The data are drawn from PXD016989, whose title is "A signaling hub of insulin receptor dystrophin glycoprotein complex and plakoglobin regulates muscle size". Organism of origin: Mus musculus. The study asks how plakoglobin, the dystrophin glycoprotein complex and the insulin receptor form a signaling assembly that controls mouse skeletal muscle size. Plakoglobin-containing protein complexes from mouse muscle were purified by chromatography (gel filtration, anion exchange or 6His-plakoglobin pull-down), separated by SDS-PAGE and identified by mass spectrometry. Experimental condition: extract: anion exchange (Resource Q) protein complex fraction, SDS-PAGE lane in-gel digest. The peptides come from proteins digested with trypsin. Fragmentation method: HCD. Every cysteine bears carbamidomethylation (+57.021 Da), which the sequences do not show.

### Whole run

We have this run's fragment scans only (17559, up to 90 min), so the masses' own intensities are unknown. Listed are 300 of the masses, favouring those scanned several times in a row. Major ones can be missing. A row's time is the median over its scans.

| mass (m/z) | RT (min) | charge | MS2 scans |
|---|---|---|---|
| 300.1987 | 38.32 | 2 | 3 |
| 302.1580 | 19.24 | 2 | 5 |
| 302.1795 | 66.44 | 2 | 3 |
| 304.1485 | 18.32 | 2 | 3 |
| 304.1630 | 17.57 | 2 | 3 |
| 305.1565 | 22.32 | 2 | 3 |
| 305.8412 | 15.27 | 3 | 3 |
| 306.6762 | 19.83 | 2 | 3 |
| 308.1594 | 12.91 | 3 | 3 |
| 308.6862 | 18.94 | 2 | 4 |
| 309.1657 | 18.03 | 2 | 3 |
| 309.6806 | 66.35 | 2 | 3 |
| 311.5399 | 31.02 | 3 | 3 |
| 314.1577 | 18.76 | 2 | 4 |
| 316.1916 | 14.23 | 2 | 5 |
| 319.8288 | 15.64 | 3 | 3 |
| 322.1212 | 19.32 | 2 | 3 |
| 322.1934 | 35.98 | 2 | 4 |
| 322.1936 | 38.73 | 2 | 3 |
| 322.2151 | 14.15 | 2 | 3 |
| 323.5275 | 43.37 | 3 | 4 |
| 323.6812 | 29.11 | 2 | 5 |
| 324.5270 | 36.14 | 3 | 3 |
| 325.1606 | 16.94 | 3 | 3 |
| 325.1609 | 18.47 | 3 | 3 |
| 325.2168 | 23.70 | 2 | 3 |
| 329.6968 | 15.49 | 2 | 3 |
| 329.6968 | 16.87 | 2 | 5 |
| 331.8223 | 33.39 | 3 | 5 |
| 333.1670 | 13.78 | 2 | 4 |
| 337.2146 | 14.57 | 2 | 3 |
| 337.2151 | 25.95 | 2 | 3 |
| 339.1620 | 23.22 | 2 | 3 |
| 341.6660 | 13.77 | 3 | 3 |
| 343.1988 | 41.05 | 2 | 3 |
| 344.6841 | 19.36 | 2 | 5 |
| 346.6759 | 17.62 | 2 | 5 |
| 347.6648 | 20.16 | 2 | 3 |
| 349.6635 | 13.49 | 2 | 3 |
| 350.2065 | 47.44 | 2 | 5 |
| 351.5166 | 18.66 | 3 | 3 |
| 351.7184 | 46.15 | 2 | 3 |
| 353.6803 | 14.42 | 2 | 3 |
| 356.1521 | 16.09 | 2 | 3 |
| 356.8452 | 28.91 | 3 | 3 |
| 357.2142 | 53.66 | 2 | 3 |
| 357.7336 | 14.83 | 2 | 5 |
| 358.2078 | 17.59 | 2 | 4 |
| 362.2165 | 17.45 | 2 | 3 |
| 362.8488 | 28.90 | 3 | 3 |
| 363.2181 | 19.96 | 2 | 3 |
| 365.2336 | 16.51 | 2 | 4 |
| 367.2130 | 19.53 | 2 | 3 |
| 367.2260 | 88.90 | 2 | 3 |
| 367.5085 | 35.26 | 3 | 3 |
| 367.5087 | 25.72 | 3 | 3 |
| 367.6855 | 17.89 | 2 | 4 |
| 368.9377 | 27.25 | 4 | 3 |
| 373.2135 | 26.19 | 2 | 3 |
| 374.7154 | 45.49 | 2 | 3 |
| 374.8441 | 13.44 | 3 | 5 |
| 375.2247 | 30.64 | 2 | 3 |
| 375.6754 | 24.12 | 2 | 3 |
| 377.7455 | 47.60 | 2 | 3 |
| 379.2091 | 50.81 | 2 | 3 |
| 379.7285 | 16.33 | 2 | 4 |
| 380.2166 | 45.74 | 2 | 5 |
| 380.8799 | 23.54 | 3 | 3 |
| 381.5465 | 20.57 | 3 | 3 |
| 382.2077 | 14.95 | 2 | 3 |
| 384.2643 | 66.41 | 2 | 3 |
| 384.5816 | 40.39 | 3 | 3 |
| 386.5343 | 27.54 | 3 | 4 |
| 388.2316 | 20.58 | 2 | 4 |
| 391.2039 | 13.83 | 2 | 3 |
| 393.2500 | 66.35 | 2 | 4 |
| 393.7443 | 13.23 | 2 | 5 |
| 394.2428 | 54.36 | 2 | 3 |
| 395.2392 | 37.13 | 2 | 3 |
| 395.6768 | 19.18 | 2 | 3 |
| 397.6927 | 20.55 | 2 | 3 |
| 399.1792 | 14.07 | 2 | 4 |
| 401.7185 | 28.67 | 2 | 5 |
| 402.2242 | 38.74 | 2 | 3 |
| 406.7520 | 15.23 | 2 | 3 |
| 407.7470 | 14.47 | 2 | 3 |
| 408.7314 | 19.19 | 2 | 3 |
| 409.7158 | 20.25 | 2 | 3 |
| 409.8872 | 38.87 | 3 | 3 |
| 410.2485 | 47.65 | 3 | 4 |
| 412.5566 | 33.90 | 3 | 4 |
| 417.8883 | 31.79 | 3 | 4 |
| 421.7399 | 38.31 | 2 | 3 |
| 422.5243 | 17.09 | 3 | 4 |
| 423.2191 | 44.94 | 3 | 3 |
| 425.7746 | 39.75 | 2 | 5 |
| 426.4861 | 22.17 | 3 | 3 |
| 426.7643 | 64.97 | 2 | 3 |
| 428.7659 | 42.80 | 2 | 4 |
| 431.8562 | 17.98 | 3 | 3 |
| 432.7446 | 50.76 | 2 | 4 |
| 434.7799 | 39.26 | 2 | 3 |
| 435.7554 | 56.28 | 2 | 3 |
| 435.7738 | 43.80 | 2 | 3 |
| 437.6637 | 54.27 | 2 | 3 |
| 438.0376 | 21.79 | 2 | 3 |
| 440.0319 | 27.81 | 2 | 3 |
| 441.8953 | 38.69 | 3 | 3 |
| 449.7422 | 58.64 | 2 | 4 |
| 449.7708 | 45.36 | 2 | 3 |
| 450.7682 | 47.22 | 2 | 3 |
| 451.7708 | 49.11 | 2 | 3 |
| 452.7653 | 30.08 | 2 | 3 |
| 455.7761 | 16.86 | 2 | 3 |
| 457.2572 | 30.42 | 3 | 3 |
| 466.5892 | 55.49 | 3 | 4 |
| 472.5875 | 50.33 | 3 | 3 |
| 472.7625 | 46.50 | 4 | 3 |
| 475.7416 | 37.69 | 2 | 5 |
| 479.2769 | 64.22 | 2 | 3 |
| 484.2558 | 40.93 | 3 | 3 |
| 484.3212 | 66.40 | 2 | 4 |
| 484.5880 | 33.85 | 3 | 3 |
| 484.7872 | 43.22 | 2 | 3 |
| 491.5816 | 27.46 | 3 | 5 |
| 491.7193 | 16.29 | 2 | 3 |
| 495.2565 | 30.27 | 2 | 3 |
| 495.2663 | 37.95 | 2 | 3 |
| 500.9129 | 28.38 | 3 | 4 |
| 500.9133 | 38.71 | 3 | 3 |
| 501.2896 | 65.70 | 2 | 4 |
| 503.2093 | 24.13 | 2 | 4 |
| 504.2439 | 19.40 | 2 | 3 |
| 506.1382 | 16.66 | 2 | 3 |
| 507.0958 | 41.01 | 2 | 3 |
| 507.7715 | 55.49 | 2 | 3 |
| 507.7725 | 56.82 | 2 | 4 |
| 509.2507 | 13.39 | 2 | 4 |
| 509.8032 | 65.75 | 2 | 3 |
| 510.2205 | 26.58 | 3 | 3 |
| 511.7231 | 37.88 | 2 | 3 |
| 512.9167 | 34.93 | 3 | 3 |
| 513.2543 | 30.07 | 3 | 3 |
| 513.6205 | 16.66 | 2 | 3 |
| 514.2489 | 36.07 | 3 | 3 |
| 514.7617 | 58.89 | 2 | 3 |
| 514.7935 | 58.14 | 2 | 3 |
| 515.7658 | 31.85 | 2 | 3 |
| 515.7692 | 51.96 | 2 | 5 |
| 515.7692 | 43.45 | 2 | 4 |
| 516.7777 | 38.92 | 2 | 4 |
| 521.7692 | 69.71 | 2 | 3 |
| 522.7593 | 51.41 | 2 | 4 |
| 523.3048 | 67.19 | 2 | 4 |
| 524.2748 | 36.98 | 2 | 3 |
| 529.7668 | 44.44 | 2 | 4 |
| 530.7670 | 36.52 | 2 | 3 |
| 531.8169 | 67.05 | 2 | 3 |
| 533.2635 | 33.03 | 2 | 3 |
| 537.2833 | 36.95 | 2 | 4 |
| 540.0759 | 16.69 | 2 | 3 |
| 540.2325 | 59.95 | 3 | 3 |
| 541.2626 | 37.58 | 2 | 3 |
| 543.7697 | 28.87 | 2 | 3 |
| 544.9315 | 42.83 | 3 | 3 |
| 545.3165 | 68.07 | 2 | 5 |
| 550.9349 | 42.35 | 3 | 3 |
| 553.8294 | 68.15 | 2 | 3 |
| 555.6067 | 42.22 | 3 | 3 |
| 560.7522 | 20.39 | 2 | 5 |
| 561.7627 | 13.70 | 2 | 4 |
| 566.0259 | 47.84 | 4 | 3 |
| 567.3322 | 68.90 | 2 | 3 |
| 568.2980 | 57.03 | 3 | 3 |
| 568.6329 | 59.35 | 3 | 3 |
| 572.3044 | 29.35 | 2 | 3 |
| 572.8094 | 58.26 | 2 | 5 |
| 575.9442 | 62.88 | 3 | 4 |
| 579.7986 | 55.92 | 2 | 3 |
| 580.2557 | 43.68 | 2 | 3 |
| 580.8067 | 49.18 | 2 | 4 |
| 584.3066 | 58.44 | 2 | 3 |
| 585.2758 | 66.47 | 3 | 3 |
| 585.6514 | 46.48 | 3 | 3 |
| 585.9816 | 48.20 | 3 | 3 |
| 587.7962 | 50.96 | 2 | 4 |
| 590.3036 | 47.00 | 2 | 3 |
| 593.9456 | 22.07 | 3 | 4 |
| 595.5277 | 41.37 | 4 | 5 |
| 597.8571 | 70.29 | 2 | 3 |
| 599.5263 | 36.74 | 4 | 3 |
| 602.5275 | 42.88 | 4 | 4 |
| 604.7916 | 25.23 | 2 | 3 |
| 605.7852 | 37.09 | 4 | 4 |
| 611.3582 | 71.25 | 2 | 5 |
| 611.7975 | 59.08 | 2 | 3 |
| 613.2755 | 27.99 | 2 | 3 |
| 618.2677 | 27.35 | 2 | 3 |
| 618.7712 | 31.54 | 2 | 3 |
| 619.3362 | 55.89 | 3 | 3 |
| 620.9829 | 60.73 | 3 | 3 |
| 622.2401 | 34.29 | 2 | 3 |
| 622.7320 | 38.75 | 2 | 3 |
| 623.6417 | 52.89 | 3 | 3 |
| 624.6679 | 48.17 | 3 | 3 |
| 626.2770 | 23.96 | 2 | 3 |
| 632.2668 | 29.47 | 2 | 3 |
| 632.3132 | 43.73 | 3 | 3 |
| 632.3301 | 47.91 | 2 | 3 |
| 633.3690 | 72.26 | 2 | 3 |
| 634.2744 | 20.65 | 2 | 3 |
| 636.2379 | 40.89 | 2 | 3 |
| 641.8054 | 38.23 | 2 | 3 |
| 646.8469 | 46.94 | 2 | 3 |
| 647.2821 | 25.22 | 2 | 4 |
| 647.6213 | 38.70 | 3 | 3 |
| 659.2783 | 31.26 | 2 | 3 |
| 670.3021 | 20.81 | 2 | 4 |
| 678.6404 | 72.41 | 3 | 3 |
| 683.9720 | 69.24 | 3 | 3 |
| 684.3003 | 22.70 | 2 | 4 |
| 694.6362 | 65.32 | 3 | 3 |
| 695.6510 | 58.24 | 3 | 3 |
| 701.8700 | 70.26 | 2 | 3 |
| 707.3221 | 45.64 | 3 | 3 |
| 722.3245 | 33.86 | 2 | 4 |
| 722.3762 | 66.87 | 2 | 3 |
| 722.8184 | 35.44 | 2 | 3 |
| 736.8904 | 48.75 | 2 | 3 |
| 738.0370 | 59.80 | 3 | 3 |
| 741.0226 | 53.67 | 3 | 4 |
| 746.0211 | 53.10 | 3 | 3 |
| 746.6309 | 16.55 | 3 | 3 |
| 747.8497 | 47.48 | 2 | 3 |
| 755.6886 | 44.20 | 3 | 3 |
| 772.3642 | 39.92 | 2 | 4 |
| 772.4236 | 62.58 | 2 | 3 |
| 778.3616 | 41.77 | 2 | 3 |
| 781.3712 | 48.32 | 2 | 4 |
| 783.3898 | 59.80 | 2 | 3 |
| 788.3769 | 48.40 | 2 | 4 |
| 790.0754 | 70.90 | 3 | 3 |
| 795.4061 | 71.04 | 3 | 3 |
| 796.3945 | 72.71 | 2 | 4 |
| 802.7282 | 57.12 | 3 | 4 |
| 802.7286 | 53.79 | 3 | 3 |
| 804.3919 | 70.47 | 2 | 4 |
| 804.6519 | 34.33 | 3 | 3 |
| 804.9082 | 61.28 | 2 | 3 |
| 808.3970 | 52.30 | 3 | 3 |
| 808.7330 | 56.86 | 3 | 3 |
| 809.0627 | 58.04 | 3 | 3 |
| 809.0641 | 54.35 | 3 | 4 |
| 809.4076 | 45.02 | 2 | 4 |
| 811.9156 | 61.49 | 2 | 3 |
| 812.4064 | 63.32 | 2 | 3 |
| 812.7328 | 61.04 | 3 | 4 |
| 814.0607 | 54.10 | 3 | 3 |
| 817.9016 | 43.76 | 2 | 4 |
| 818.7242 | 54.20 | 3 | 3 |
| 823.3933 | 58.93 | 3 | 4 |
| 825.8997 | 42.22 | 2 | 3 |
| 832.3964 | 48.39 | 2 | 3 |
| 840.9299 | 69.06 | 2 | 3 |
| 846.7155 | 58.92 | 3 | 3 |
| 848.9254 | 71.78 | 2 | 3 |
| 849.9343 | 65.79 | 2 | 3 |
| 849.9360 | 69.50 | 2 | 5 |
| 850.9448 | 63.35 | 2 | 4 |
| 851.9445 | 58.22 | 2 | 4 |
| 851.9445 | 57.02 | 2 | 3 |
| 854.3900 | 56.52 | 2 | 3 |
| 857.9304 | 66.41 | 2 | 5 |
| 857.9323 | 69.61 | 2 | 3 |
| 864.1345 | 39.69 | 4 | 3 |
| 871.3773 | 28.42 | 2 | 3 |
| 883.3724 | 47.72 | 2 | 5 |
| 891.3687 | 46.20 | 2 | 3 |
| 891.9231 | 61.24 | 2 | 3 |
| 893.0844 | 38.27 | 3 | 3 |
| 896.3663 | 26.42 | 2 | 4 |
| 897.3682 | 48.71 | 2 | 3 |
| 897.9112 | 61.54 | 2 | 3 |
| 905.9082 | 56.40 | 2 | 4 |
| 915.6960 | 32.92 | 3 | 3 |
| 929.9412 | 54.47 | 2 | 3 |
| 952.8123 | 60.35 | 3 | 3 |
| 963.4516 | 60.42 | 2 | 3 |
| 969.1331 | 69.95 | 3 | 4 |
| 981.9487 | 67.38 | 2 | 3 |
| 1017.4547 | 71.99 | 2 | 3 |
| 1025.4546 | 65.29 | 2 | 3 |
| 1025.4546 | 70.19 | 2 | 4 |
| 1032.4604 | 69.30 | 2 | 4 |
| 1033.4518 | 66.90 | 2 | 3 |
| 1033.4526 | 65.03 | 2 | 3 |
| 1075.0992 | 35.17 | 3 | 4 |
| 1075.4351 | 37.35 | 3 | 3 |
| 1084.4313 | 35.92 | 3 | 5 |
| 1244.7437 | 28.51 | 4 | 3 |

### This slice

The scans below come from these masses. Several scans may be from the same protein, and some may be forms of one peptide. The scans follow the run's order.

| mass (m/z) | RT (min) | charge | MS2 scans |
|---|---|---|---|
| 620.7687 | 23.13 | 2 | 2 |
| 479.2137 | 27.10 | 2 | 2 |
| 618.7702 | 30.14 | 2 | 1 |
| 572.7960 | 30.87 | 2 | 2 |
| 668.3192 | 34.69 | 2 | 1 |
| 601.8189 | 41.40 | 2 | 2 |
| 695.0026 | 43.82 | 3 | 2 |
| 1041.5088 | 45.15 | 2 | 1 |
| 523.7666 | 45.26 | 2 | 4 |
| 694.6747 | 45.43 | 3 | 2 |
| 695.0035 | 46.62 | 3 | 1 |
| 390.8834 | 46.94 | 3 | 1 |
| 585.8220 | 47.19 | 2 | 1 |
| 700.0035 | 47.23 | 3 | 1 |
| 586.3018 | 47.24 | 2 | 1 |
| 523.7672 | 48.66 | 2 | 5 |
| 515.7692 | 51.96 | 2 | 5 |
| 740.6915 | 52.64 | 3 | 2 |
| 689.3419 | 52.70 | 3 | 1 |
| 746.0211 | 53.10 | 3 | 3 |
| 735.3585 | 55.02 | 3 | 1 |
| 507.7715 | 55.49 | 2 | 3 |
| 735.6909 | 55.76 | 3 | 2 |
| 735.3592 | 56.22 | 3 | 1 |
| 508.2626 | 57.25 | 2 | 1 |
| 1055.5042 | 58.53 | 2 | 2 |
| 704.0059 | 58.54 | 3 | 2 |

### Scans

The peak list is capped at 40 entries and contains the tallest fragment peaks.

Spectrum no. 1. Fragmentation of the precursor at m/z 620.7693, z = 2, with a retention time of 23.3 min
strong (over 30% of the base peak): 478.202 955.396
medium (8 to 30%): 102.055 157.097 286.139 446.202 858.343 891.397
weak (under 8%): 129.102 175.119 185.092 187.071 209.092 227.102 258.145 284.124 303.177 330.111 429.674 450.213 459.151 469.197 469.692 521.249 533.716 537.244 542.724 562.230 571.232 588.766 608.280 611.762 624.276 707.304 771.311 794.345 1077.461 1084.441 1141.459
Potential peptides: {"VGEPSM(+31.99)SAM(+15.99)QR": "90%"}
From: Alpha-actinin-3 (Actn3, O88990)
Fragment assignments: imm(E) at 102.055, a2 at 129.102, b2 at 157.097, y1 at 175.119, int PS at 185.092, int GE at 187.071, int EP-H2O at 209.092, int EP at 227.102, a3 at 258.145, int GEP at 284.124, b3 at 286.139, y2 at 303.177, y7++ at 429.674, y8-CH4SO++ at 446.202, y3 at 450.213, y8-H2O++ at 469.197, y8-NH3++ at 469.692, y8++ at 478.202, y4 at 521.249, y9-H2O++ at 533.716, y9++ at 542.724, y10-H2O++ at 562.230, y10++ at 571.232, precursor-CH4SO++ at 588.766, y5 at 608.280, precursor-H2O++ at 611.762, y6 at 771.311, y7-CH4SO at 794.345, y7 at 858.343, y8-CH4SO at 891.397, y8 at 955.396, y10-CH4SO at 1077.461, y9 at 1084.441, y10 at 1141.459

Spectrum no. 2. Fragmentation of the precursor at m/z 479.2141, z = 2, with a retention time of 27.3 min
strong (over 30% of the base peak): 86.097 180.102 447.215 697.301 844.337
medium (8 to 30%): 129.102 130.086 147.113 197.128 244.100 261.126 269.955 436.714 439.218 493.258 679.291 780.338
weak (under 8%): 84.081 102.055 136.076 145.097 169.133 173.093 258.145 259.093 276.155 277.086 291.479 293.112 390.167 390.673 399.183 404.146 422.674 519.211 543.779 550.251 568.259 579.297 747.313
Potential peptides: {"LM(+15.99)EEYEK": "99%"}
From: Alpha-actinin-3 (Actn3, O88990)
Fragment assignments: imm(K-NH3) at 84.081, imm(L/I) at 86.097, imm(E) at 102.055, y1-H2O at 129.102, y1-NH3 at 130.086, imm(Y) at 136.076, y1 at 147.113, b2-CH4SO at 197.128, y2-H2O at 258.145, int EE at 259.093, b2 at 261.126, y2 at 276.155, int M(+15.99)E at 277.086, int EY at 293.112, b3 at 390.167, y6-CH4SO++ at 390.673, y6++ at 422.674, y3 at 439.218, precursor-CH4SO++ at 447.215, b4 at 519.211, y4-H2O at 550.251, y4 at 568.259, y5-H2O at 679.291, y5 at 697.301, b6-CH4SO at 747.313, y6-CH4SO at 780.338, y6 at 844.337

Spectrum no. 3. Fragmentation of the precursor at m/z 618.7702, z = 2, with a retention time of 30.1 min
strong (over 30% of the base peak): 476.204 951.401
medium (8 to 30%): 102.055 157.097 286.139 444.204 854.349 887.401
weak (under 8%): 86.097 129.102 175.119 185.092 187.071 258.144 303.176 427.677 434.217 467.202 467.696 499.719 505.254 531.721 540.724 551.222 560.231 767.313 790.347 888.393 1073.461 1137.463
Against scan 1, this peptide measures about 4.00 Da lighter. The peaks in common include that scan's b2, b3, y1 and y2. Moved by the same mass, divided by the ion's charge: that scan's y6 to 767.313, y7 to 854.349, y7++ to 427.677, y8 to 951.401, y8++ to 476.204.
Potential peptides: {"VGEPSM(+15.99)S(+27.99)AMQR": "85%", "another sequence or form": "15%"}
From: Alpha-actinin-3 (Actn3, O88990)
Fragment assignments: imm(E) at 102.055, a2 at 129.102, b2 at 157.097, y1 at 175.119, int PS at 185.092, int GE at 187.071, a3 at 258.144, b3 at 286.139, y2 at 303.176, y7++ at 427.677, y3 at 434.217, y8-CH4SO++ at 444.204, y8-H2O++ at 467.202, y8++ at 476.204, y4 at 505.254, y9-H2O++ at 531.721, y9++ at 540.724, y10-H2O++ at 560.231, y6 at 767.313, y7-CH4SO at 790.347, y7 at 854.349, y8-CH4SO at 887.401, y8 at 951.401, y10-CH4SO at 1073.461, y10 at 1137.463

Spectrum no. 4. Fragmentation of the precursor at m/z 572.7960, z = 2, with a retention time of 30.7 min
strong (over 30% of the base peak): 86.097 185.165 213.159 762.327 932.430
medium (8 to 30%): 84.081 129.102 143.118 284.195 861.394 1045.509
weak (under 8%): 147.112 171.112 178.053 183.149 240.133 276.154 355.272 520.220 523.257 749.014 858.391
Potential peptides: {"VLAVNQEN(+0.98)EK": "75%", "VLAVN(+0.98)QENEK": "10%", "VLAVNQ(+0.98)ENEK": "10%"}
The peaks do not settle the modification site.
From: Alpha-actinin-3 (Actn3, O88990)
Fragment assignments (first sequence): imm(K-NH3) at 84.081, imm(L/I) at 86.097, y1-H2O at 129.102, int AV-CO at 143.118, y1 at 147.112, int AV at 171.112, a2 at 185.165, b2 at 213.159, y2 at 276.154, b3 at 284.195, y4 at 520.220, y9++ at 523.257, y6 at 762.327, y7 at 861.394, y8 at 932.430, y9 at 1045.509

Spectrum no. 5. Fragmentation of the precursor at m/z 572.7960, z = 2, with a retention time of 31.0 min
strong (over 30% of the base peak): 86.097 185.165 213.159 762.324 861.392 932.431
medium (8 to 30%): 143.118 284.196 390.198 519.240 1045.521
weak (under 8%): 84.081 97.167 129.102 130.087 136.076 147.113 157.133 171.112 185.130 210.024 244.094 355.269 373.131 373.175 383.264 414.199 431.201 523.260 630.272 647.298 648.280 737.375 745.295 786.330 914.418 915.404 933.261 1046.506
Potential peptides: {"VLAVN(+0.98)QENEK": "60%", "VLAVNQ(+0.98)ENEK": "35%"}
The peaks do not settle the modification site.
From: Alpha-actinin-3 (Actn3, O88990)
Fragment assignments (first sequence): imm(K-NH3) at 84.081, imm(L/I) at 86.097, y1-H2O at 129.102, y1-NH3 at 130.087, int AV-CO at 143.118, y1 at 147.113, int LA-CO at 157.133, int AV at 171.112, int LA at 185.130, a2 at 185.165, b2 at 213.159, int N(+0.98)Q at 244.094, b3 at 284.196, a4 at 355.269, y3-NH3 at 373.175, b4 at 383.264, y3 at 390.198, int AVN(+0.98)Q at 414.199, y7++ at 431.201, y4 at 519.240, y9++ at 523.260, y5-NH3 at 630.272, y5 at 647.298, b7-H2O at 737.375, y6-NH3 at 745.295, y6 at 762.324, y7 at 861.392, y8-H2O at 914.418, y8-NH3 at 915.404, y8 at 932.431, y9 at 1045.521

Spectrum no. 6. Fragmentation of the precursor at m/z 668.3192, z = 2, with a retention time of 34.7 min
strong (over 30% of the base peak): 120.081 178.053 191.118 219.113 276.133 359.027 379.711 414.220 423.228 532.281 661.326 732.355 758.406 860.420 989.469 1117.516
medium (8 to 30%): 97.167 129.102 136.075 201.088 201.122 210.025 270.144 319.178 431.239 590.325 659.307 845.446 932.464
Potential peptides: {"FAGAEQAETAANR": "99%"}
From: Alpha-actinin-3 (Actn3, O88990) (or a close relative)
Fragment assignments: imm(F) at 120.081, a2 at 191.118, int AE at 201.088, b2 at 219.113, b3 at 276.133, y4 at 431.239, y5 at 532.281, precursor-H2O++ at 659.307, y6 at 661.326, y7 at 732.355, y8 at 860.420, y9 at 989.469, y11 at 1117.516

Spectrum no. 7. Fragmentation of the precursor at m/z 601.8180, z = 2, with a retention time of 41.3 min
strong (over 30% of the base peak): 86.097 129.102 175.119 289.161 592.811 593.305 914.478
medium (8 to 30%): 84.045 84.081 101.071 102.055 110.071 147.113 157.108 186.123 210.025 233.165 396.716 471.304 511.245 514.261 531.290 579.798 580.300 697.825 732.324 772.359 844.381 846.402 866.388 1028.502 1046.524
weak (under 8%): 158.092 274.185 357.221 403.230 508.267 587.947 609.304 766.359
Potential peptides: {"RTVPW(+31.99)LENR": "90%"}
From: Alpha-actinin-3 (Actn3, O88990)
Fragment assignments: imm(E-H2O) at 84.045, imm(L/I) at 86.097, imm(E) at 102.055, y1-H2O at 157.108, y1-NH3 at 158.092, y1 at 175.119, y2 at 289.161, b3 at 357.221, y4-NH3 at 514.261, y4 at 531.290, precursor-H2O++ at 592.811, precursor-NH3++ at 593.305, y5-NH3 at 732.324, y6 at 846.402, b7 at 914.478, b8 at 1028.502, y8 at 1046.524

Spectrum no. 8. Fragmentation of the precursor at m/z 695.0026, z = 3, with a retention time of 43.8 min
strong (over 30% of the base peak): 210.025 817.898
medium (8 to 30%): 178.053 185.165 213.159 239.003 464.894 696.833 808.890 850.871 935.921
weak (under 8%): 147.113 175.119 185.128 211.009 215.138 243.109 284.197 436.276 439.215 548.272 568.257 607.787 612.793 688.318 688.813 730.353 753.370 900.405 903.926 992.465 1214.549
Potential peptides: {"VLAVNQEN(+0.98)EKLM(+15.99)EEYEK": "40%", "VLAVN(+0.98)QENEKLM(+15.99)EEYEK": "35%", "VLAVNQ(+0.98)ENEKLM(+15.99)EEYEK": "25%"}
The peaks do not settle the modification site.
From: Alpha-actinin-3 (Actn3, O88990)
Fragment assignments (first sequence): y1 at 147.113, a2 at 185.165, b2 at 213.159, b3 at 284.197, y3 at 439.215, y4 at 568.257, y9++ at 607.787, y13++ at 850.871, y14++ at 900.405, y15-CH4SO++ at 903.926, y15++ at 935.921, y16++ at 992.465, y9 at 1214.549

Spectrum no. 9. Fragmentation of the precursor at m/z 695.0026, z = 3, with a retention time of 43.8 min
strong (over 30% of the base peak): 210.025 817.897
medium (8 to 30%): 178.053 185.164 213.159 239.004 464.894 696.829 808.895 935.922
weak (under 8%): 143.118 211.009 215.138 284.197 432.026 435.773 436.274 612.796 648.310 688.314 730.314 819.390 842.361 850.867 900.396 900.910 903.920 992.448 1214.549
Potential peptides: {"VLAVN(+0.98)QENEKLM(+15.99)EEYEK": "35%", "VLAVNQEN(+0.98)EKLM(+15.99)EEYEK": "30%", "VLAVNQ(+0.98)ENEKLM(+15.99)EEYEK": "20%"}
The peaks do not settle the modification site.
From: Alpha-actinin-3 (Actn3, O88990)
Fragment assignments (first sequence): a2 at 185.164, b2 at 213.159, b3 at 284.197, y13-NH3++ at 842.361, y13++ at 850.867, y14++ at 900.396, y15-CH4SO++ at 903.920, y15++ at 935.922, y16++ at 992.448, y9 at 1214.549

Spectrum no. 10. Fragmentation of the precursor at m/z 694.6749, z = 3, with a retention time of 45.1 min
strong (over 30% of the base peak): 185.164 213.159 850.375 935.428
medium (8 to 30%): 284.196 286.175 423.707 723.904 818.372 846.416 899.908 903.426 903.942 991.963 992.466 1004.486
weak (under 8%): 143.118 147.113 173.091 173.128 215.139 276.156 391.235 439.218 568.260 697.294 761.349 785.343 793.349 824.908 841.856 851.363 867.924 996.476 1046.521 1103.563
Relative to scan 2, this peptide measures about 1124.59 Da heavier. Shared peaks include that scan's y1, y2, y3, y4 and y5.
Potential peptides: {"VLAVNQENEKLM(+15.99)EEYEK": "99%"}
From: Alpha-actinin-3 (Actn3, O88990)
Fragment assignments: y1 at 147.113, a2 at 185.164, b2 at 213.159, y2 at 276.156, b3 at 284.196, y3 at 439.218, y4 at 568.260, y5 at 697.294, y12++ at 793.349, y13-CH4SO++ at 818.372, y13-NH3++ at 841.856, y13++ at 850.375, y14++ at 899.908, y15-CH4SO++ at 903.426, b15++ at 903.942, y15++ at 935.428, y16++ at 991.963, y16++ isotope at 992.466

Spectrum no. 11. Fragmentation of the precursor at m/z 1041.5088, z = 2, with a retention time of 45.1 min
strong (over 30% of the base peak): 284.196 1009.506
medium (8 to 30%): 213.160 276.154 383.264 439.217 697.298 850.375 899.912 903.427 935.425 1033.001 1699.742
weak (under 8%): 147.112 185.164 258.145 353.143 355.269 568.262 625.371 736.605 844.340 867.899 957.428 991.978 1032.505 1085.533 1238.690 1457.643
The same neutral mass as scan 10, in a different charge state and at about the same time. Recurring here: scan 10's y2, y3, y4, y5, y13++, y14++, y15++ and y16++.
Potential peptides: {"VLAVNQENEKLM(+15.99)EEYEK": "99%"}
From: Alpha-actinin-3 (Actn3, O88990)
Fragment assignments: y1 at 147.112, a2 at 185.164, b2 at 213.160, y2-H2O at 258.145, y2 at 276.154, b3 at 284.196, a4 at 355.269, b4 at 383.264, y3 at 439.217, y4 at 568.262, b6 at 625.371, y5 at 697.298, y6 at 844.340, y13++ at 850.375, y14++ at 899.912, y15-CH4SO++ at 903.427, y15++ at 935.425, y7 at 957.428, y16++ at 991.978, precursor-CH4SO++ at 1009.506, precursor-H2O++ at 1032.505, precursor-NH3++ at 1033.001, y8 at 1085.533, b11 at 1238.690, y11 at 1457.643, y13 at 1699.742

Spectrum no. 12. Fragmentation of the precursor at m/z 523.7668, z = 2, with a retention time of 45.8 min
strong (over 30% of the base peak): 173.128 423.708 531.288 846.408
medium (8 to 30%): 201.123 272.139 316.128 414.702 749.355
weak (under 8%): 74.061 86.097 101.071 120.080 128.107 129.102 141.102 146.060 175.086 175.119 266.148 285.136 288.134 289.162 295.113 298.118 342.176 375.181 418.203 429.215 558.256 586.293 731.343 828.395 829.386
Against scan 7, this peptide measures about 156.10 Da lighter. Recurring here: scan 7's y1, y2, y4 and y6. Shifted by that mass: that scan's b3 to 201.123 (b2 here).
Potential peptides: {"TVPW(+31.99)LENR": "90%"}
From: Alpha-actinin-3 (Actn3, O88990)
Fragment assignments: a1 at 74.061, imm(L/I) at 86.097, a2 at 173.128, y1 at 175.119, b2 at 201.123, y4++ at 266.148, int PW(+31.99)-CO at 288.134, y2 at 289.162, int PW(+31.99) at 316.128, y5++ at 375.181, y6-H2O++ at 414.702, y3 at 418.203, y6++ at 423.708, int PW(+31.99)L at 429.215, y4 at 531.288, int PW(+31.99)LE at 558.256, y5-H2O at 731.343, y5 at 749.355, y6-H2O at 828.395, y6-NH3 at 829.386, y6 at 846.408

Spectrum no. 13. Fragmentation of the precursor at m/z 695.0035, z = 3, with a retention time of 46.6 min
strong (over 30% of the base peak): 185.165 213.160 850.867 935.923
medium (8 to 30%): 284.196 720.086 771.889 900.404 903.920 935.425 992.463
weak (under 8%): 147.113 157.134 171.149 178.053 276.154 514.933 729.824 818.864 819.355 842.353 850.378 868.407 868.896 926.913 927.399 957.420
Potential peptides: {"VLAVNQEN(+0.98)EKLM(+15.99)EEYEK": "50%", "VLAVN(+0.98)QENEKLM(+15.99)EEYEK": "25%", "VLAVNQ(+0.98)ENEKLM(+15.99)EEYEK": "20%"}
The peaks do not settle the modification site.
From: Alpha-actinin-3 (Actn3, O88990)
Fragment assignments (first sequence): y1 at 147.113, a2 at 185.165, b2 at 213.160, y2 at 276.154, b3 at 284.196, y11++ at 729.824, y13-CH4SO++ at 818.864, y13-NH3++ at 842.353, y13++ at 850.867, y14-CH4SO++ at 868.407, y14++ at 900.404, y15-CH4SO++ at 903.920, y15-H2O++ at 926.913, y15-NH3++ at 927.399, y15++ at 935.923, y7 at 957.420, y16++ at 992.463

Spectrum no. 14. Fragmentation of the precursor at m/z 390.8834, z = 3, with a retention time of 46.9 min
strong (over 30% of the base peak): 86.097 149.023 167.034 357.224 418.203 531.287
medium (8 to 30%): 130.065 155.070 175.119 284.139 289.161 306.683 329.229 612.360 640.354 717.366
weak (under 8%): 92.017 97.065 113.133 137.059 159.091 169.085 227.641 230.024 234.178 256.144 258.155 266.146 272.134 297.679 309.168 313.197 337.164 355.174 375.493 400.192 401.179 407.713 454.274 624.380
Compared with scan 7, the neutral mass is about 31.99 Da lighter. Recurring here: scan 7's b3, y1, y2 and y4.
Potential peptides: {"RTVPWLENR": "99%"}
From: Alpha-actinin-3 (Actn3, O88990)
Fragment assignments: imm(L/I) at 86.097, imm(W) at 159.091, y1 at 175.119, b4++ at 227.641, int PW-CO at 256.144, b2 at 258.155, y4++ at 266.146, y2-NH3 at 272.134, int PW at 284.139, y2 at 289.161, a3 at 329.229, b3 at 357.224, y3-H2O at 400.192, y3-NH3 at 401.179, y6++ at 407.713, y3 at 418.203, b4 at 454.274, y4 at 531.287, a5 at 612.360, b5 at 640.354, y5 at 717.366

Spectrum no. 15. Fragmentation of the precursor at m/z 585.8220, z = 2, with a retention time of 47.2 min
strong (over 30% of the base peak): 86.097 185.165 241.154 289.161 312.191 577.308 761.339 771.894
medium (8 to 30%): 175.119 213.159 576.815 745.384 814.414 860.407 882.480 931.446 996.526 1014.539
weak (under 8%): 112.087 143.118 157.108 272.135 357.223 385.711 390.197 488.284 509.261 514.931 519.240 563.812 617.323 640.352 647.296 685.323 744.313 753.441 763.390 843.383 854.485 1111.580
The same neutral mass as scan 14, at another charge and at about the same time. The peaks in common include scan 14's b3, b5, y1 and y2.
Potential peptides: {"RTVPWLENR": "99%"}
From: Alpha-actinin-3 (Actn3, O88990)
Fragment assignments: imm(L/I) at 86.097, imm(R-NH3) at 112.087, y1-H2O at 157.108, y1 at 175.119, y2-NH3 at 272.135, y2 at 289.161, b3 at 357.223, precursor-H2O++ at 576.815, precursor-NH3++ at 577.308, b5 at 640.352, b6 at 753.441, y6 at 814.414, a7 at 854.485, b7 at 882.480, b8 at 996.526, y8 at 1014.539

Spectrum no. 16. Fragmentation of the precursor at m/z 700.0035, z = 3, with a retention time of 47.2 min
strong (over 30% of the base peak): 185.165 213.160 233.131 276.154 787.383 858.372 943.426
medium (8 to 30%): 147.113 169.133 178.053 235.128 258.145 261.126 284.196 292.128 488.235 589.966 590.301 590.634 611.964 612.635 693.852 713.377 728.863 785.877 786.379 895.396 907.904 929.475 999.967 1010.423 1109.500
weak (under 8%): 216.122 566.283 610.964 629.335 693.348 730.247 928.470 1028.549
Potential peptides: {"VLAVNQENEKLM(+31.99)EEYEK": "40%", "another sequence or form": "60%"}
From: Alpha-actinin-3 (Actn3, O88990), if the peptide is right
Fragment assignments: y1 at 147.113, a2 at 185.165, b2 at 213.160, y2-H2O at 258.145, y2 at 276.154, b3 at 284.196, y13++ at 858.372, y14++ at 907.904, y15++ at 943.426, y16++ at 999.967

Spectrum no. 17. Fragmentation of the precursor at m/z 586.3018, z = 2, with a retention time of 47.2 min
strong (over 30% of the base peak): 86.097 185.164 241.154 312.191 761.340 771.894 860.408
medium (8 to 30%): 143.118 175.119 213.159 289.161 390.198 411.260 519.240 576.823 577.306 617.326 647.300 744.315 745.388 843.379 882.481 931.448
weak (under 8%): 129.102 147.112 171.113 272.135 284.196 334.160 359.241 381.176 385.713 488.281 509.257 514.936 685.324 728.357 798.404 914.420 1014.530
Potential peptides: {"(+27.99)-VLAVNQENEK": "85%", "another sequence or form": "15%"}
From: Alpha-actinin-3 (Actn3, O88990)
Fragment assignments: imm(L/I) at 86.097, y1-H2O at 129.102, int AV-CO at 143.118, y1 at 147.112, int AV at 171.113, a2 at 213.159, b2 at 241.154, a3 at 284.196, b3 at 312.191, y6++ at 381.176, y3 at 390.198, b4 at 411.260, y4 at 519.240, y5 at 647.300, y6-NH3 at 744.315, y6 at 761.340, y7-NH3 at 843.379, y7 at 860.408, y8-NH3 at 914.420, y8 at 931.448

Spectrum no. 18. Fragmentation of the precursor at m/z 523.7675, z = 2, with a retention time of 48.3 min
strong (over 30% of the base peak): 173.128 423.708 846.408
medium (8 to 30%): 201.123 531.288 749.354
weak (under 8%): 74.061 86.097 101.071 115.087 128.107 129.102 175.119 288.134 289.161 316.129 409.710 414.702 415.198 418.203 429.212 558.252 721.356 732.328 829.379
Same precursor as scan 12, but 3 min later. Recurring here: scan 12's b2, y1, y2, y3, y4, y5, y6 and y6++.
Potential peptides: {"TVPW(+31.99)LENR": "90%"}
From: Alpha-actinin-3 (Actn3, O88990)
Fragment assignments: a1 at 74.061, imm(L/I) at 86.097, a2 at 173.128, y1 at 175.119, b2 at 201.123, int PW(+31.99)-CO at 288.134, y2 at 289.161, int PW(+31.99) at 316.129, y6-H2O++ at 414.702, y6-NH3++ at 415.198, y3 at 418.203, y6++ at 423.708, int PW(+31.99)L at 429.212, y4 at 531.288, int PW(+31.99)LE at 558.252, y5-NH3 at 732.328, y5 at 749.354, y6-NH3 at 829.379, y6 at 846.408

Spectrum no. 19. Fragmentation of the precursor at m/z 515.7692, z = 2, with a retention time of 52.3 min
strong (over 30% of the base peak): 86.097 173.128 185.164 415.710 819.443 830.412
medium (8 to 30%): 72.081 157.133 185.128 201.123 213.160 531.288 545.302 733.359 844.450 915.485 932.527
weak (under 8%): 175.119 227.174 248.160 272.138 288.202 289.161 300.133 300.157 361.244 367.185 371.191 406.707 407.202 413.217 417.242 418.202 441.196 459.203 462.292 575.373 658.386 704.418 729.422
Relative to scan 12, this peptide measures about 16.00 Da lighter. The peaks in common include that scan's b2, y1, y2, y3 and y4. Moved by the same mass, divided by the ion's charge: that scan's y5 to 733.359, y5++ to 367.185, y6 to 830.412, y6++ to 415.710.
Potential peptides: {"TVPW(+15.99)LENR": "75%", "another sequence or form": "25%"}
From: Alpha-actinin-3 (Actn3, O88990), if the peptide is right
Fragment assignments: imm(V) at 72.081, imm(L/I) at 86.097, a2 at 173.128, y1 at 175.119, b2 at 201.123, y2-NH3 at 272.138, y2 at 289.161, int PW(+15.99) at 300.133, y5++ at 367.185, y6-H2O++ at 406.707, y6-NH3++ at 407.202, int PW(+15.99)L at 413.217, y6++ at 415.710, y3 at 418.202, y4 at 531.288, y5 at 733.359, y6 at 830.412

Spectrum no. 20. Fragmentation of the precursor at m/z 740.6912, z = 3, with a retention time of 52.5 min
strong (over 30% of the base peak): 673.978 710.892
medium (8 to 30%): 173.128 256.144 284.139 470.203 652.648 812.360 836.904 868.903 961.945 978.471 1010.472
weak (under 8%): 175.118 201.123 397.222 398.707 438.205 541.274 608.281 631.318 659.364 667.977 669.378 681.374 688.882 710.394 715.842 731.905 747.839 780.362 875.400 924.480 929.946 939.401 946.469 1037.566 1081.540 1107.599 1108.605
Against scan 18, this peptide measures about 1173.53 Da heavier. Shared peaks include that scan's b2 and y1. Moved by the same mass, divided by the ion's charge: that scan's y6++ to 1010.472 (y17++ here).
Potential peptides: {"TVPWLENRVGEPSM(+15.99)SAM(+15.99)QR": "90%"}
From: Alpha-actinin-3 (Actn3, O88990)
Fragment assignments: a2 at 173.128, y1 at 175.118, b2 at 201.123, int PWL at 397.222, y8-CH4SO++ at 438.205, y8++ at 470.203, y5 at 608.281, y17+++ at 673.978, y13-CH4SO++ at 715.842, y13++ at 747.839, y14-CH4SO++ at 780.362, y14++ at 812.360, y15-CH4SO++ at 836.904, y15++ at 868.903, y8-CH4SO at 875.400, y16-CH4SO++ at 929.946, y8 at 939.401, y16++ at 961.945, y17-CH4SO++ at 978.471, y17++ at 1010.472

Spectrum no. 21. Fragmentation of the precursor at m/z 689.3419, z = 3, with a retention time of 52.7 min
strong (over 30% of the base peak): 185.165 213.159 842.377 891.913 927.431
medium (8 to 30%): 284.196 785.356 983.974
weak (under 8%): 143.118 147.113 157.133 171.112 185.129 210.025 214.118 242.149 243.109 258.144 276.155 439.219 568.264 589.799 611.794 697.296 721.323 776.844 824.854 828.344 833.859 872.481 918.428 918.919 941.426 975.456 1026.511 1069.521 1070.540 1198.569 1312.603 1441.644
Against scan 10, the neutral mass is about 16.00 Da lighter. Recurring here: scan 10's b2, b3, y1, y2, y3, y4 and y5. Shifted by that mass, divided by the ion's charge: that scan's y12++ to 785.356, y13++ to 842.377, y14++ to 891.913, y15++ to 927.431, y16++ to 983.974.
Potential peptides: {"VLAVNQENEKLMEEYEK": "99%"}
From: Alpha-actinin-3 (Actn3, O88990)
Fragment assignments: int AV-CO at 143.118, y1 at 147.113, int LA-CO at 157.133, int AV at 171.112, int LA at 185.129, a2 at 185.165, b2 at 213.159, int VN at 214.118, int NQ at 243.109, y2-H2O at 258.144, y2 at 276.155, b3 at 284.196, y3 at 439.219, y4 at 568.264, y5 at 697.296, y11++ at 721.323, y12-NH3++ at 776.844, y12++ at 785.356, y6 at 828.344, y13-NH3++ at 833.859, y13++ at 842.377, y14++ at 891.913, y15-H2O++ at 918.428, y15-NH3++ at 918.919, y15++ at 927.431, y7 at 941.426, y16-NH3++ at 975.456, y16++ at 983.974, y8 at 1069.521, y9 at 1198.569, y10 at 1312.603, y11 at 1441.644

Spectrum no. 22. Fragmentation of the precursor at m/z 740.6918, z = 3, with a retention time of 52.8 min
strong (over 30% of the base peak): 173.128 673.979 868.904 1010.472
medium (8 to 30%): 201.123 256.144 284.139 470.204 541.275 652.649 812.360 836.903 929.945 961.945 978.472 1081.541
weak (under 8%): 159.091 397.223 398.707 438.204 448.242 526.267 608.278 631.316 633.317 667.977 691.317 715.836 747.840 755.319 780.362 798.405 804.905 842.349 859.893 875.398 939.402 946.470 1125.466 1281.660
The same precursor as scan 20 and at about the same time. Shared peaks include that scan's y8, y8++, y13++, y14++, y15++, y16++, y17++ and y17+++.
Potential peptides: {"TVPWLENRVGEPSM(+15.99)SAM(+15.99)QR": "99%"}
From: Alpha-actinin-3 (Actn3, O88990)
Fragment assignments: imm(W) at 159.091, a2 at 173.128, b2 at 201.123, int PW-CO at 256.144, int PW at 284.139, int PWL at 397.223, y8-CH4SO++ at 438.204, y8++ at 470.204, int PWLE at 526.267, y5 at 608.278, y17+++ at 673.979, y6-CH4SO at 691.317, y13++ at 747.840, y6 at 755.319, y14-CH4SO++ at 780.362, y14++ at 812.360, y15-CH4SO++ at 836.903, y7 at 842.349, y15-H2O++ at 859.893, y15++ at 868.904, y8-CH4SO at 875.398, y16-CH4SO++ at 929.945, y8 at 939.402, y16++ at 961.945, y17-CH4SO++ at 978.472, y17++ at 1010.472, y10 at 1125.466, b11 at 1281.660

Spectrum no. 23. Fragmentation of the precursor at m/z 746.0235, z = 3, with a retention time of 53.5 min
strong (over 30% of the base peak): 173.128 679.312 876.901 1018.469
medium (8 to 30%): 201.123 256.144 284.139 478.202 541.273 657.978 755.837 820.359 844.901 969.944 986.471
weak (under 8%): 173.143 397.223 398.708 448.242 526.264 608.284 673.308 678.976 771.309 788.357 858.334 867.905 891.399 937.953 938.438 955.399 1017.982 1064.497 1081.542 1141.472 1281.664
Compared with scan 22, this peptide measures about 16.00 Da heavier. Shared peaks include scan 22's b2, b11 and y5. Moved by the same mass, divided by the ion's charge: that scan's y6 to 771.309, y7 to 858.334, y8 to 955.399, y8++ to 478.202, y10 to 1141.472.
Potential peptides: {"TVPWLENRVGEPSM(+31.99)SAM(+15.99)QR": "90%"}
From: Alpha-actinin-3 (Actn3, O88990)
Fragment assignments: a2 at 173.128, b2 at 201.123, int PW-CO at 256.144, int PW at 284.139, int PWL at 397.223, y8++ at 478.202, int PWLE at 526.264, y5 at 608.284, y17+++ at 679.312, y13++ at 755.837, y6 at 771.309, y14-CH4SO++ at 788.357, y14++ at 820.359, y15-CH4SO++ at 844.901, y7 at 858.334, y15-H2O++ at 867.905, y15++ at 876.901, y8-CH4SO at 891.399, y8 at 955.399, y16++ at 969.944, y17-CH4SO++ at 986.471, y17++ at 1018.469, y10 at 1141.472, b11 at 1281.664

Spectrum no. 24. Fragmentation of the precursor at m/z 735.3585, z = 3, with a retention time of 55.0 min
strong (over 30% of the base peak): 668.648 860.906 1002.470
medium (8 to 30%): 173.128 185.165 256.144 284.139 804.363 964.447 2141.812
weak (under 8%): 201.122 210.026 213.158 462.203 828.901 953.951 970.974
Potential peptides: {"TVPWLENRVGEPSM(+15.99)SAMQR": "45%", "TVPWLENRVGEPSMSAM(+15.99)QR": "40%"}
The peaks do not settle the modification site.
From: Alpha-actinin-3 (Actn3, O88990)
Fragment assignments (first sequence): a2 at 173.128, b2 at 201.122, int PW-CO at 256.144, int PW at 284.139, y8++ at 462.203, y17+++ at 668.648, y14++ at 804.363, y15-CH4SO++ at 828.901, y15++ at 860.906, y16++ at 953.951, y17++ at 1002.470

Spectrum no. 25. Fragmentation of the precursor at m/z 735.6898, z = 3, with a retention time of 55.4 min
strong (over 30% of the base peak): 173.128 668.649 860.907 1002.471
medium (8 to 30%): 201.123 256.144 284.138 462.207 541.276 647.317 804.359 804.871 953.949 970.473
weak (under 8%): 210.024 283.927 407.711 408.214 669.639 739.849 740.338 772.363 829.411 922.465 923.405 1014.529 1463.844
Potential peptides: {"TVPWLENRVGEPSM(+15.99)SAMQR as its M+1 isotope": "45%", "TVPWLENRVGEPSMSAM(+15.99)QR as its M+1 isotope": "40%", "another sequence or form": "15%"}
The peaks do not settle the modification site.
From: Alpha-actinin-3 (Actn3, O88990)
Fragment assignments (first sequence): a2 at 173.128, b2 at 201.123, int PW-CO at 256.144, int PW at 284.138, y8++ at 462.207, y17+++ at 668.649, y13++ at 739.849, y14-CH4SO++ at 772.363, y14++ at 804.359, y15++ at 860.907, y8 at 923.405, y16++ at 953.949, y17-CH4SO++ at 970.473, y17++ at 1002.471

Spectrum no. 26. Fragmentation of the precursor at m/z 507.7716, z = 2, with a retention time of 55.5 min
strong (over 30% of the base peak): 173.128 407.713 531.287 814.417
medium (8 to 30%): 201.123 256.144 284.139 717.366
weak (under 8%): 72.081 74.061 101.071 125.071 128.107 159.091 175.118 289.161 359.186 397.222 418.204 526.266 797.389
Relative to scan 12, this peptide measures about 31.99 Da lighter. Shared peaks include scan 12's b2, y1, y2, y3 and y4. Shifted by that mass, divided by the ion's charge: that scan's y5 to 717.366, y5++ to 359.186, y6 to 814.417, y6++ to 407.713.
Potential peptides: {"TVPWLENR": "99%"}
From: Alpha-actinin-3 (Actn3, O88990)
Fragment assignments: imm(V) at 72.081, a1 at 74.061, imm(W) at 159.091, a2 at 173.128, y1 at 175.118, b2 at 201.123, int PW-CO at 256.144, int PW at 284.139, y2 at 289.161, y5++ at 359.186, int PWL at 397.222, y6++ at 407.713, y3 at 418.204, int PWLE at 526.266, y4 at 531.287, y5 at 717.366, y6-NH3 at 797.389, y6 at 814.417

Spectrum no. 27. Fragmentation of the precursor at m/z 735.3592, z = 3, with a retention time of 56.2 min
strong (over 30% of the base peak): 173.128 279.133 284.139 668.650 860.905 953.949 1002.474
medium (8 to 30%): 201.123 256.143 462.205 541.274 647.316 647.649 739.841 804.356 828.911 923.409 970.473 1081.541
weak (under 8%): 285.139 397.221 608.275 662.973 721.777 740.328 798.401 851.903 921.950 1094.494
Relative to scan 20, this peptide measures about 16.00 Da lighter. Recurring here: that scan's b2 and y5. Shifted by that mass, divided by the ion's charge: that scan's y8 to 923.409, y8++ to 462.205, y13++ to 739.841, y14++ to 804.356, y15++ to 860.905.
Potential peptides: {"TVPWLENRVGEPSMSAM(+15.99)QR": "70%", "TVPWLENRVGEPSM(+15.99)SAMQR": "15%"}
The peaks do not settle the modification site.
From: Alpha-actinin-3 (Actn3, O88990)
Fragment assignments (first sequence): a2 at 173.128, b2 at 201.123, int PW-CO at 256.143, int PW at 284.139, int PWL at 397.221, y8++ at 462.205, y5 at 608.275, y17+++ at 668.650, y13++ at 739.841, y14++ at 804.356, y15-CH4SO++ at 828.911, y15-H2O++ at 851.903, y15++ at 860.905, y16-CH4SO++ at 921.950, y8 at 923.409, y16++ at 953.949, y17-CH4SO++ at 970.473, y17++ at 1002.474

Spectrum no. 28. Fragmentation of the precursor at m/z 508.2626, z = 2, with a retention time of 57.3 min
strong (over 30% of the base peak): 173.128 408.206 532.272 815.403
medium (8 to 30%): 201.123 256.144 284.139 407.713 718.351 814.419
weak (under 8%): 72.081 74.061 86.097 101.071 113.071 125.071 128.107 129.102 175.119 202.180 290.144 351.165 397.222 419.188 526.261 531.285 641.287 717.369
Against scan 26, the neutral mass is about 0.98 Da heavier. The peaks in common include that scan's b2 and y1. Moved by the same mass: that scan's y2 to 290.144, y3 to 419.188, y4 to 532.272, y5 to 718.351, y6 to 815.403.
Potential peptides: {"TVPWLEN(+0.98)R": "99%"}
From: Alpha-actinin-3 (Actn3, O88990)
Fragment assignments: imm(V) at 72.081, a1 at 74.061, imm(L/I) at 86.097, a2 at 173.128, y1 at 175.119, b2 at 201.123, int PW-CO at 256.144, int PW at 284.139, y2 at 290.144, y5-NH3++ at 351.165, int PWL at 397.222, y6++ at 408.206, y3 at 419.188, int PWLE at 526.261, y4 at 532.272, int PWLEN(+0.98) at 641.287, y5 at 718.351, y6 at 815.403

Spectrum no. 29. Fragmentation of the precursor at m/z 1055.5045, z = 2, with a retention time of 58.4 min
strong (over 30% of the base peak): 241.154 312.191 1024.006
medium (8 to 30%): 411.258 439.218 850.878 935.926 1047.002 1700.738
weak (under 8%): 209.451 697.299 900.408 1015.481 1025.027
Potential peptides: {"(+27.99)-VLAVNQENEKLM(+15.99)EEYEK": "40%", "another sequence or form": "60%"}
From: Alpha-actinin-3 (Actn3, O88990), if the peptide is right
Fragment assignments: b2 at 241.154, b3 at 312.191, b4 at 411.258, y3 at 439.218, y5 at 697.299

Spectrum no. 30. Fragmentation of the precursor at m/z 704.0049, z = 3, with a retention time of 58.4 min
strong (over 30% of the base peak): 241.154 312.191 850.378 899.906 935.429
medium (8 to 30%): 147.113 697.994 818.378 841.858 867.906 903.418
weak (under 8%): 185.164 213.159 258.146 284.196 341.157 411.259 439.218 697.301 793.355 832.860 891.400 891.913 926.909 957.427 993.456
Relative to scan 11, this peptide measures about 27.99 Da heavier. Shared peaks include scan 11's y1, y3, y5, y7, y13++, y14++ and y15++. Moved by the same mass: that scan's b2 to 241.154, b3 to 312.191, b4 to 411.259.
Potential peptides: {"(+27.99)-VLAVNQENEKLM(+15.99)EEYEK": "85%", "another sequence or form": "15%"}
From: Alpha-actinin-3 (Actn3, O88990)
Fragment assignments: y1 at 147.113, a2 at 213.159, b2 at 241.154, y2-H2O at 258.146, a3 at 284.196, b3 at 312.191, b4 at 411.259, y3 at 439.218, y5 at 697.301, precursor-H2O+++ at 697.994, y12++ at 793.355, y13-CH4SO++ at 818.378, y13-NH3++ at 841.858, y13++ at 850.378, y14-CH4SO++ at 867.906, y14-NH3++ at 891.400, y14++ at 899.906, y15-NH3++ at 926.909, y15++ at 935.429, y7 at 957.427

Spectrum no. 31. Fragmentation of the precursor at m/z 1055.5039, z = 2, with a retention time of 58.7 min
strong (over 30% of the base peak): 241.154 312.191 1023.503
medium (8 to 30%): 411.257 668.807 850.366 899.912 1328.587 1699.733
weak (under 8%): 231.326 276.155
Potential peptides: {"(+27.99)-VLAVNQENEKLM(+15.99)EEYEK": "40%", "another sequence or form": "60%"}
From: Alpha-actinin-3 (Actn3, O88990), if the peptide is right
Fragment assignments: b2 at 241.154, y2 at 276.155, b3 at 312.191, b4 at 411.257, y13++ at 850.366, y14++ at 899.912, precursor-CH4SO++ at 1023.503, y10 at 1328.587, y13 at 1699.733

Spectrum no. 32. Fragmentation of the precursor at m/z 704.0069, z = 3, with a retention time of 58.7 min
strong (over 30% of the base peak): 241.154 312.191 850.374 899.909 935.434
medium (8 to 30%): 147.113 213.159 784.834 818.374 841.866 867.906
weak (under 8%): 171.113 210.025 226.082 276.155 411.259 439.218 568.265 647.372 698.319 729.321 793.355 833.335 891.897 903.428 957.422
Same precursor as scan 30 and at about the same time. Shared peaks include scan 30's b4, y1, y3, y7, y12++, y13++, y14++ and y15++.
Potential peptides: {"(+27.99)-VLAVNQENEKLM(+15.99)EEYEK": "85%", "another sequence or form": "15%"}
From: Alpha-actinin-3 (Actn3, O88990)
Fragment assignments: y1 at 147.113, int AV at 171.113, a2 at 213.159, b2 at 241.154, y2 at 276.155, b3 at 312.191, b4 at 411.259, y3 at 439.218, y4 at 568.265, y11++ at 729.321, y12-NH3++ at 784.834, y12++ at 793.355, y13-CH4SO++ at 818.374, y13-NH3++ at 841.866, y13++ at 850.374, y14-CH4SO++ at 867.906, y14++ at 899.909, y15-CH4SO++ at 903.428, y15++ at 935.434, y7 at 957.422

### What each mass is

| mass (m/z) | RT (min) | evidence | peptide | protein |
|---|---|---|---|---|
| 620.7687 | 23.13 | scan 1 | VGEPSM(+31.99)SAM(+15.99)QR | Actn3 |
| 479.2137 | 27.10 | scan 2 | LM(+15.99)EEYEK | Actn3 |
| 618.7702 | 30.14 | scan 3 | VGEPSM(+15.99)S(+27.99)AMQR | Actn3 |
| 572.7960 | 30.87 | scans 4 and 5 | VLAVNQEN(+0.98)EK (site uncertain) | Actn3 |
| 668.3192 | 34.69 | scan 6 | FAGAEQAETAANR | Actn3 (or a close relative) |
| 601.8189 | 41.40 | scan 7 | RTVPW(+31.99)LENR | Actn3 |
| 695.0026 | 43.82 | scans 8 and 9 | VLAVNQEN(+0.98)EKLM(+15.99)EEYEK (site uncertain) | Actn3 |
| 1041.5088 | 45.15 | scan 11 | VLAVNQENEKLM(+15.99)EEYEK | Actn3 |
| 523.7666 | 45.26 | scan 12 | TVPW(+31.99)LENR | Actn3 |
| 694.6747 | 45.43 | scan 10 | VLAVNQENEKLM(+15.99)EEYEK | Actn3 |
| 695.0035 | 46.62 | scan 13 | VLAVNQEN(+0.98)EKLM(+15.99)EEYEK (site uncertain) | Actn3 |
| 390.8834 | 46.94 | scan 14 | RTVPWLENR | Actn3 |
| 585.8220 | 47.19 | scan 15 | RTVPWLENR | Actn3 |
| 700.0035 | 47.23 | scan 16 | VLAVNQENEKLM(+31.99)EEYEK (only a guess) | Actn3, if the peptide is right |
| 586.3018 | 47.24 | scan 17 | (+27.99)-VLAVNQENEK | Actn3 |
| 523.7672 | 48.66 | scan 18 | TVPW(+31.99)LENR | Actn3 |
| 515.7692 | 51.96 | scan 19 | TVPW(+15.99)LENR (uncertain) | Actn3, if the peptide is right |
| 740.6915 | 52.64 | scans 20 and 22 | TVPWLENRVGEPSM(+15.99)SAM(+15.99)QR | Actn3 |
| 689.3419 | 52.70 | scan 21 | VLAVNQENEKLMEEYEK | Actn3 |
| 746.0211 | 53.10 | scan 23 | TVPWLENRVGEPSM(+31.99)SAM(+15.99)QR | Actn3 |
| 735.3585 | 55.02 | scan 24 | TVPWLENRVGEPSM(+15.99)SAMQR (site uncertain) | Actn3 |
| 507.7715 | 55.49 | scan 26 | TVPWLENR | Actn3 |
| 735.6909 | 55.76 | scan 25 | TVPWLENRVGEPSM(+15.99)SAMQR as its M+1 isotope (site uncertain) | Actn3 |
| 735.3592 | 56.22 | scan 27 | TVPWLENRVGEPSMSAM(+15.99)QR (site uncertain) | Actn3 |
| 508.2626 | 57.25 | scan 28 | TVPWLEN(+0.98)R | Actn3 |
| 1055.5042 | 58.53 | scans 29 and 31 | (+27.99)-VLAVNQENEKLM(+15.99)EEYEK (only a guess) | Actn3, if the peptide is right |
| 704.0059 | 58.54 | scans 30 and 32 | (+27.99)-VLAVNQENEKLM(+15.99)EEYEK | Actn3 |

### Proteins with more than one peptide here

- Scans 1, 2, 3, 4, 5, 6, 7, 8, 9, 10, 11, 12, 13, 14, 15, 17, 18, 20, 21, 22, 23, 24, 25, 26, 27, 28, 30 and 32: 8 peptides of Alpha-actinin-3 (Actn3, O88990). These scans cover residues 262-274, 278-294 and 305-324 of its 900 residues. 1 of the peptides could also come from a close relative. Scans 16, 19, 29 and 31 may belong here too.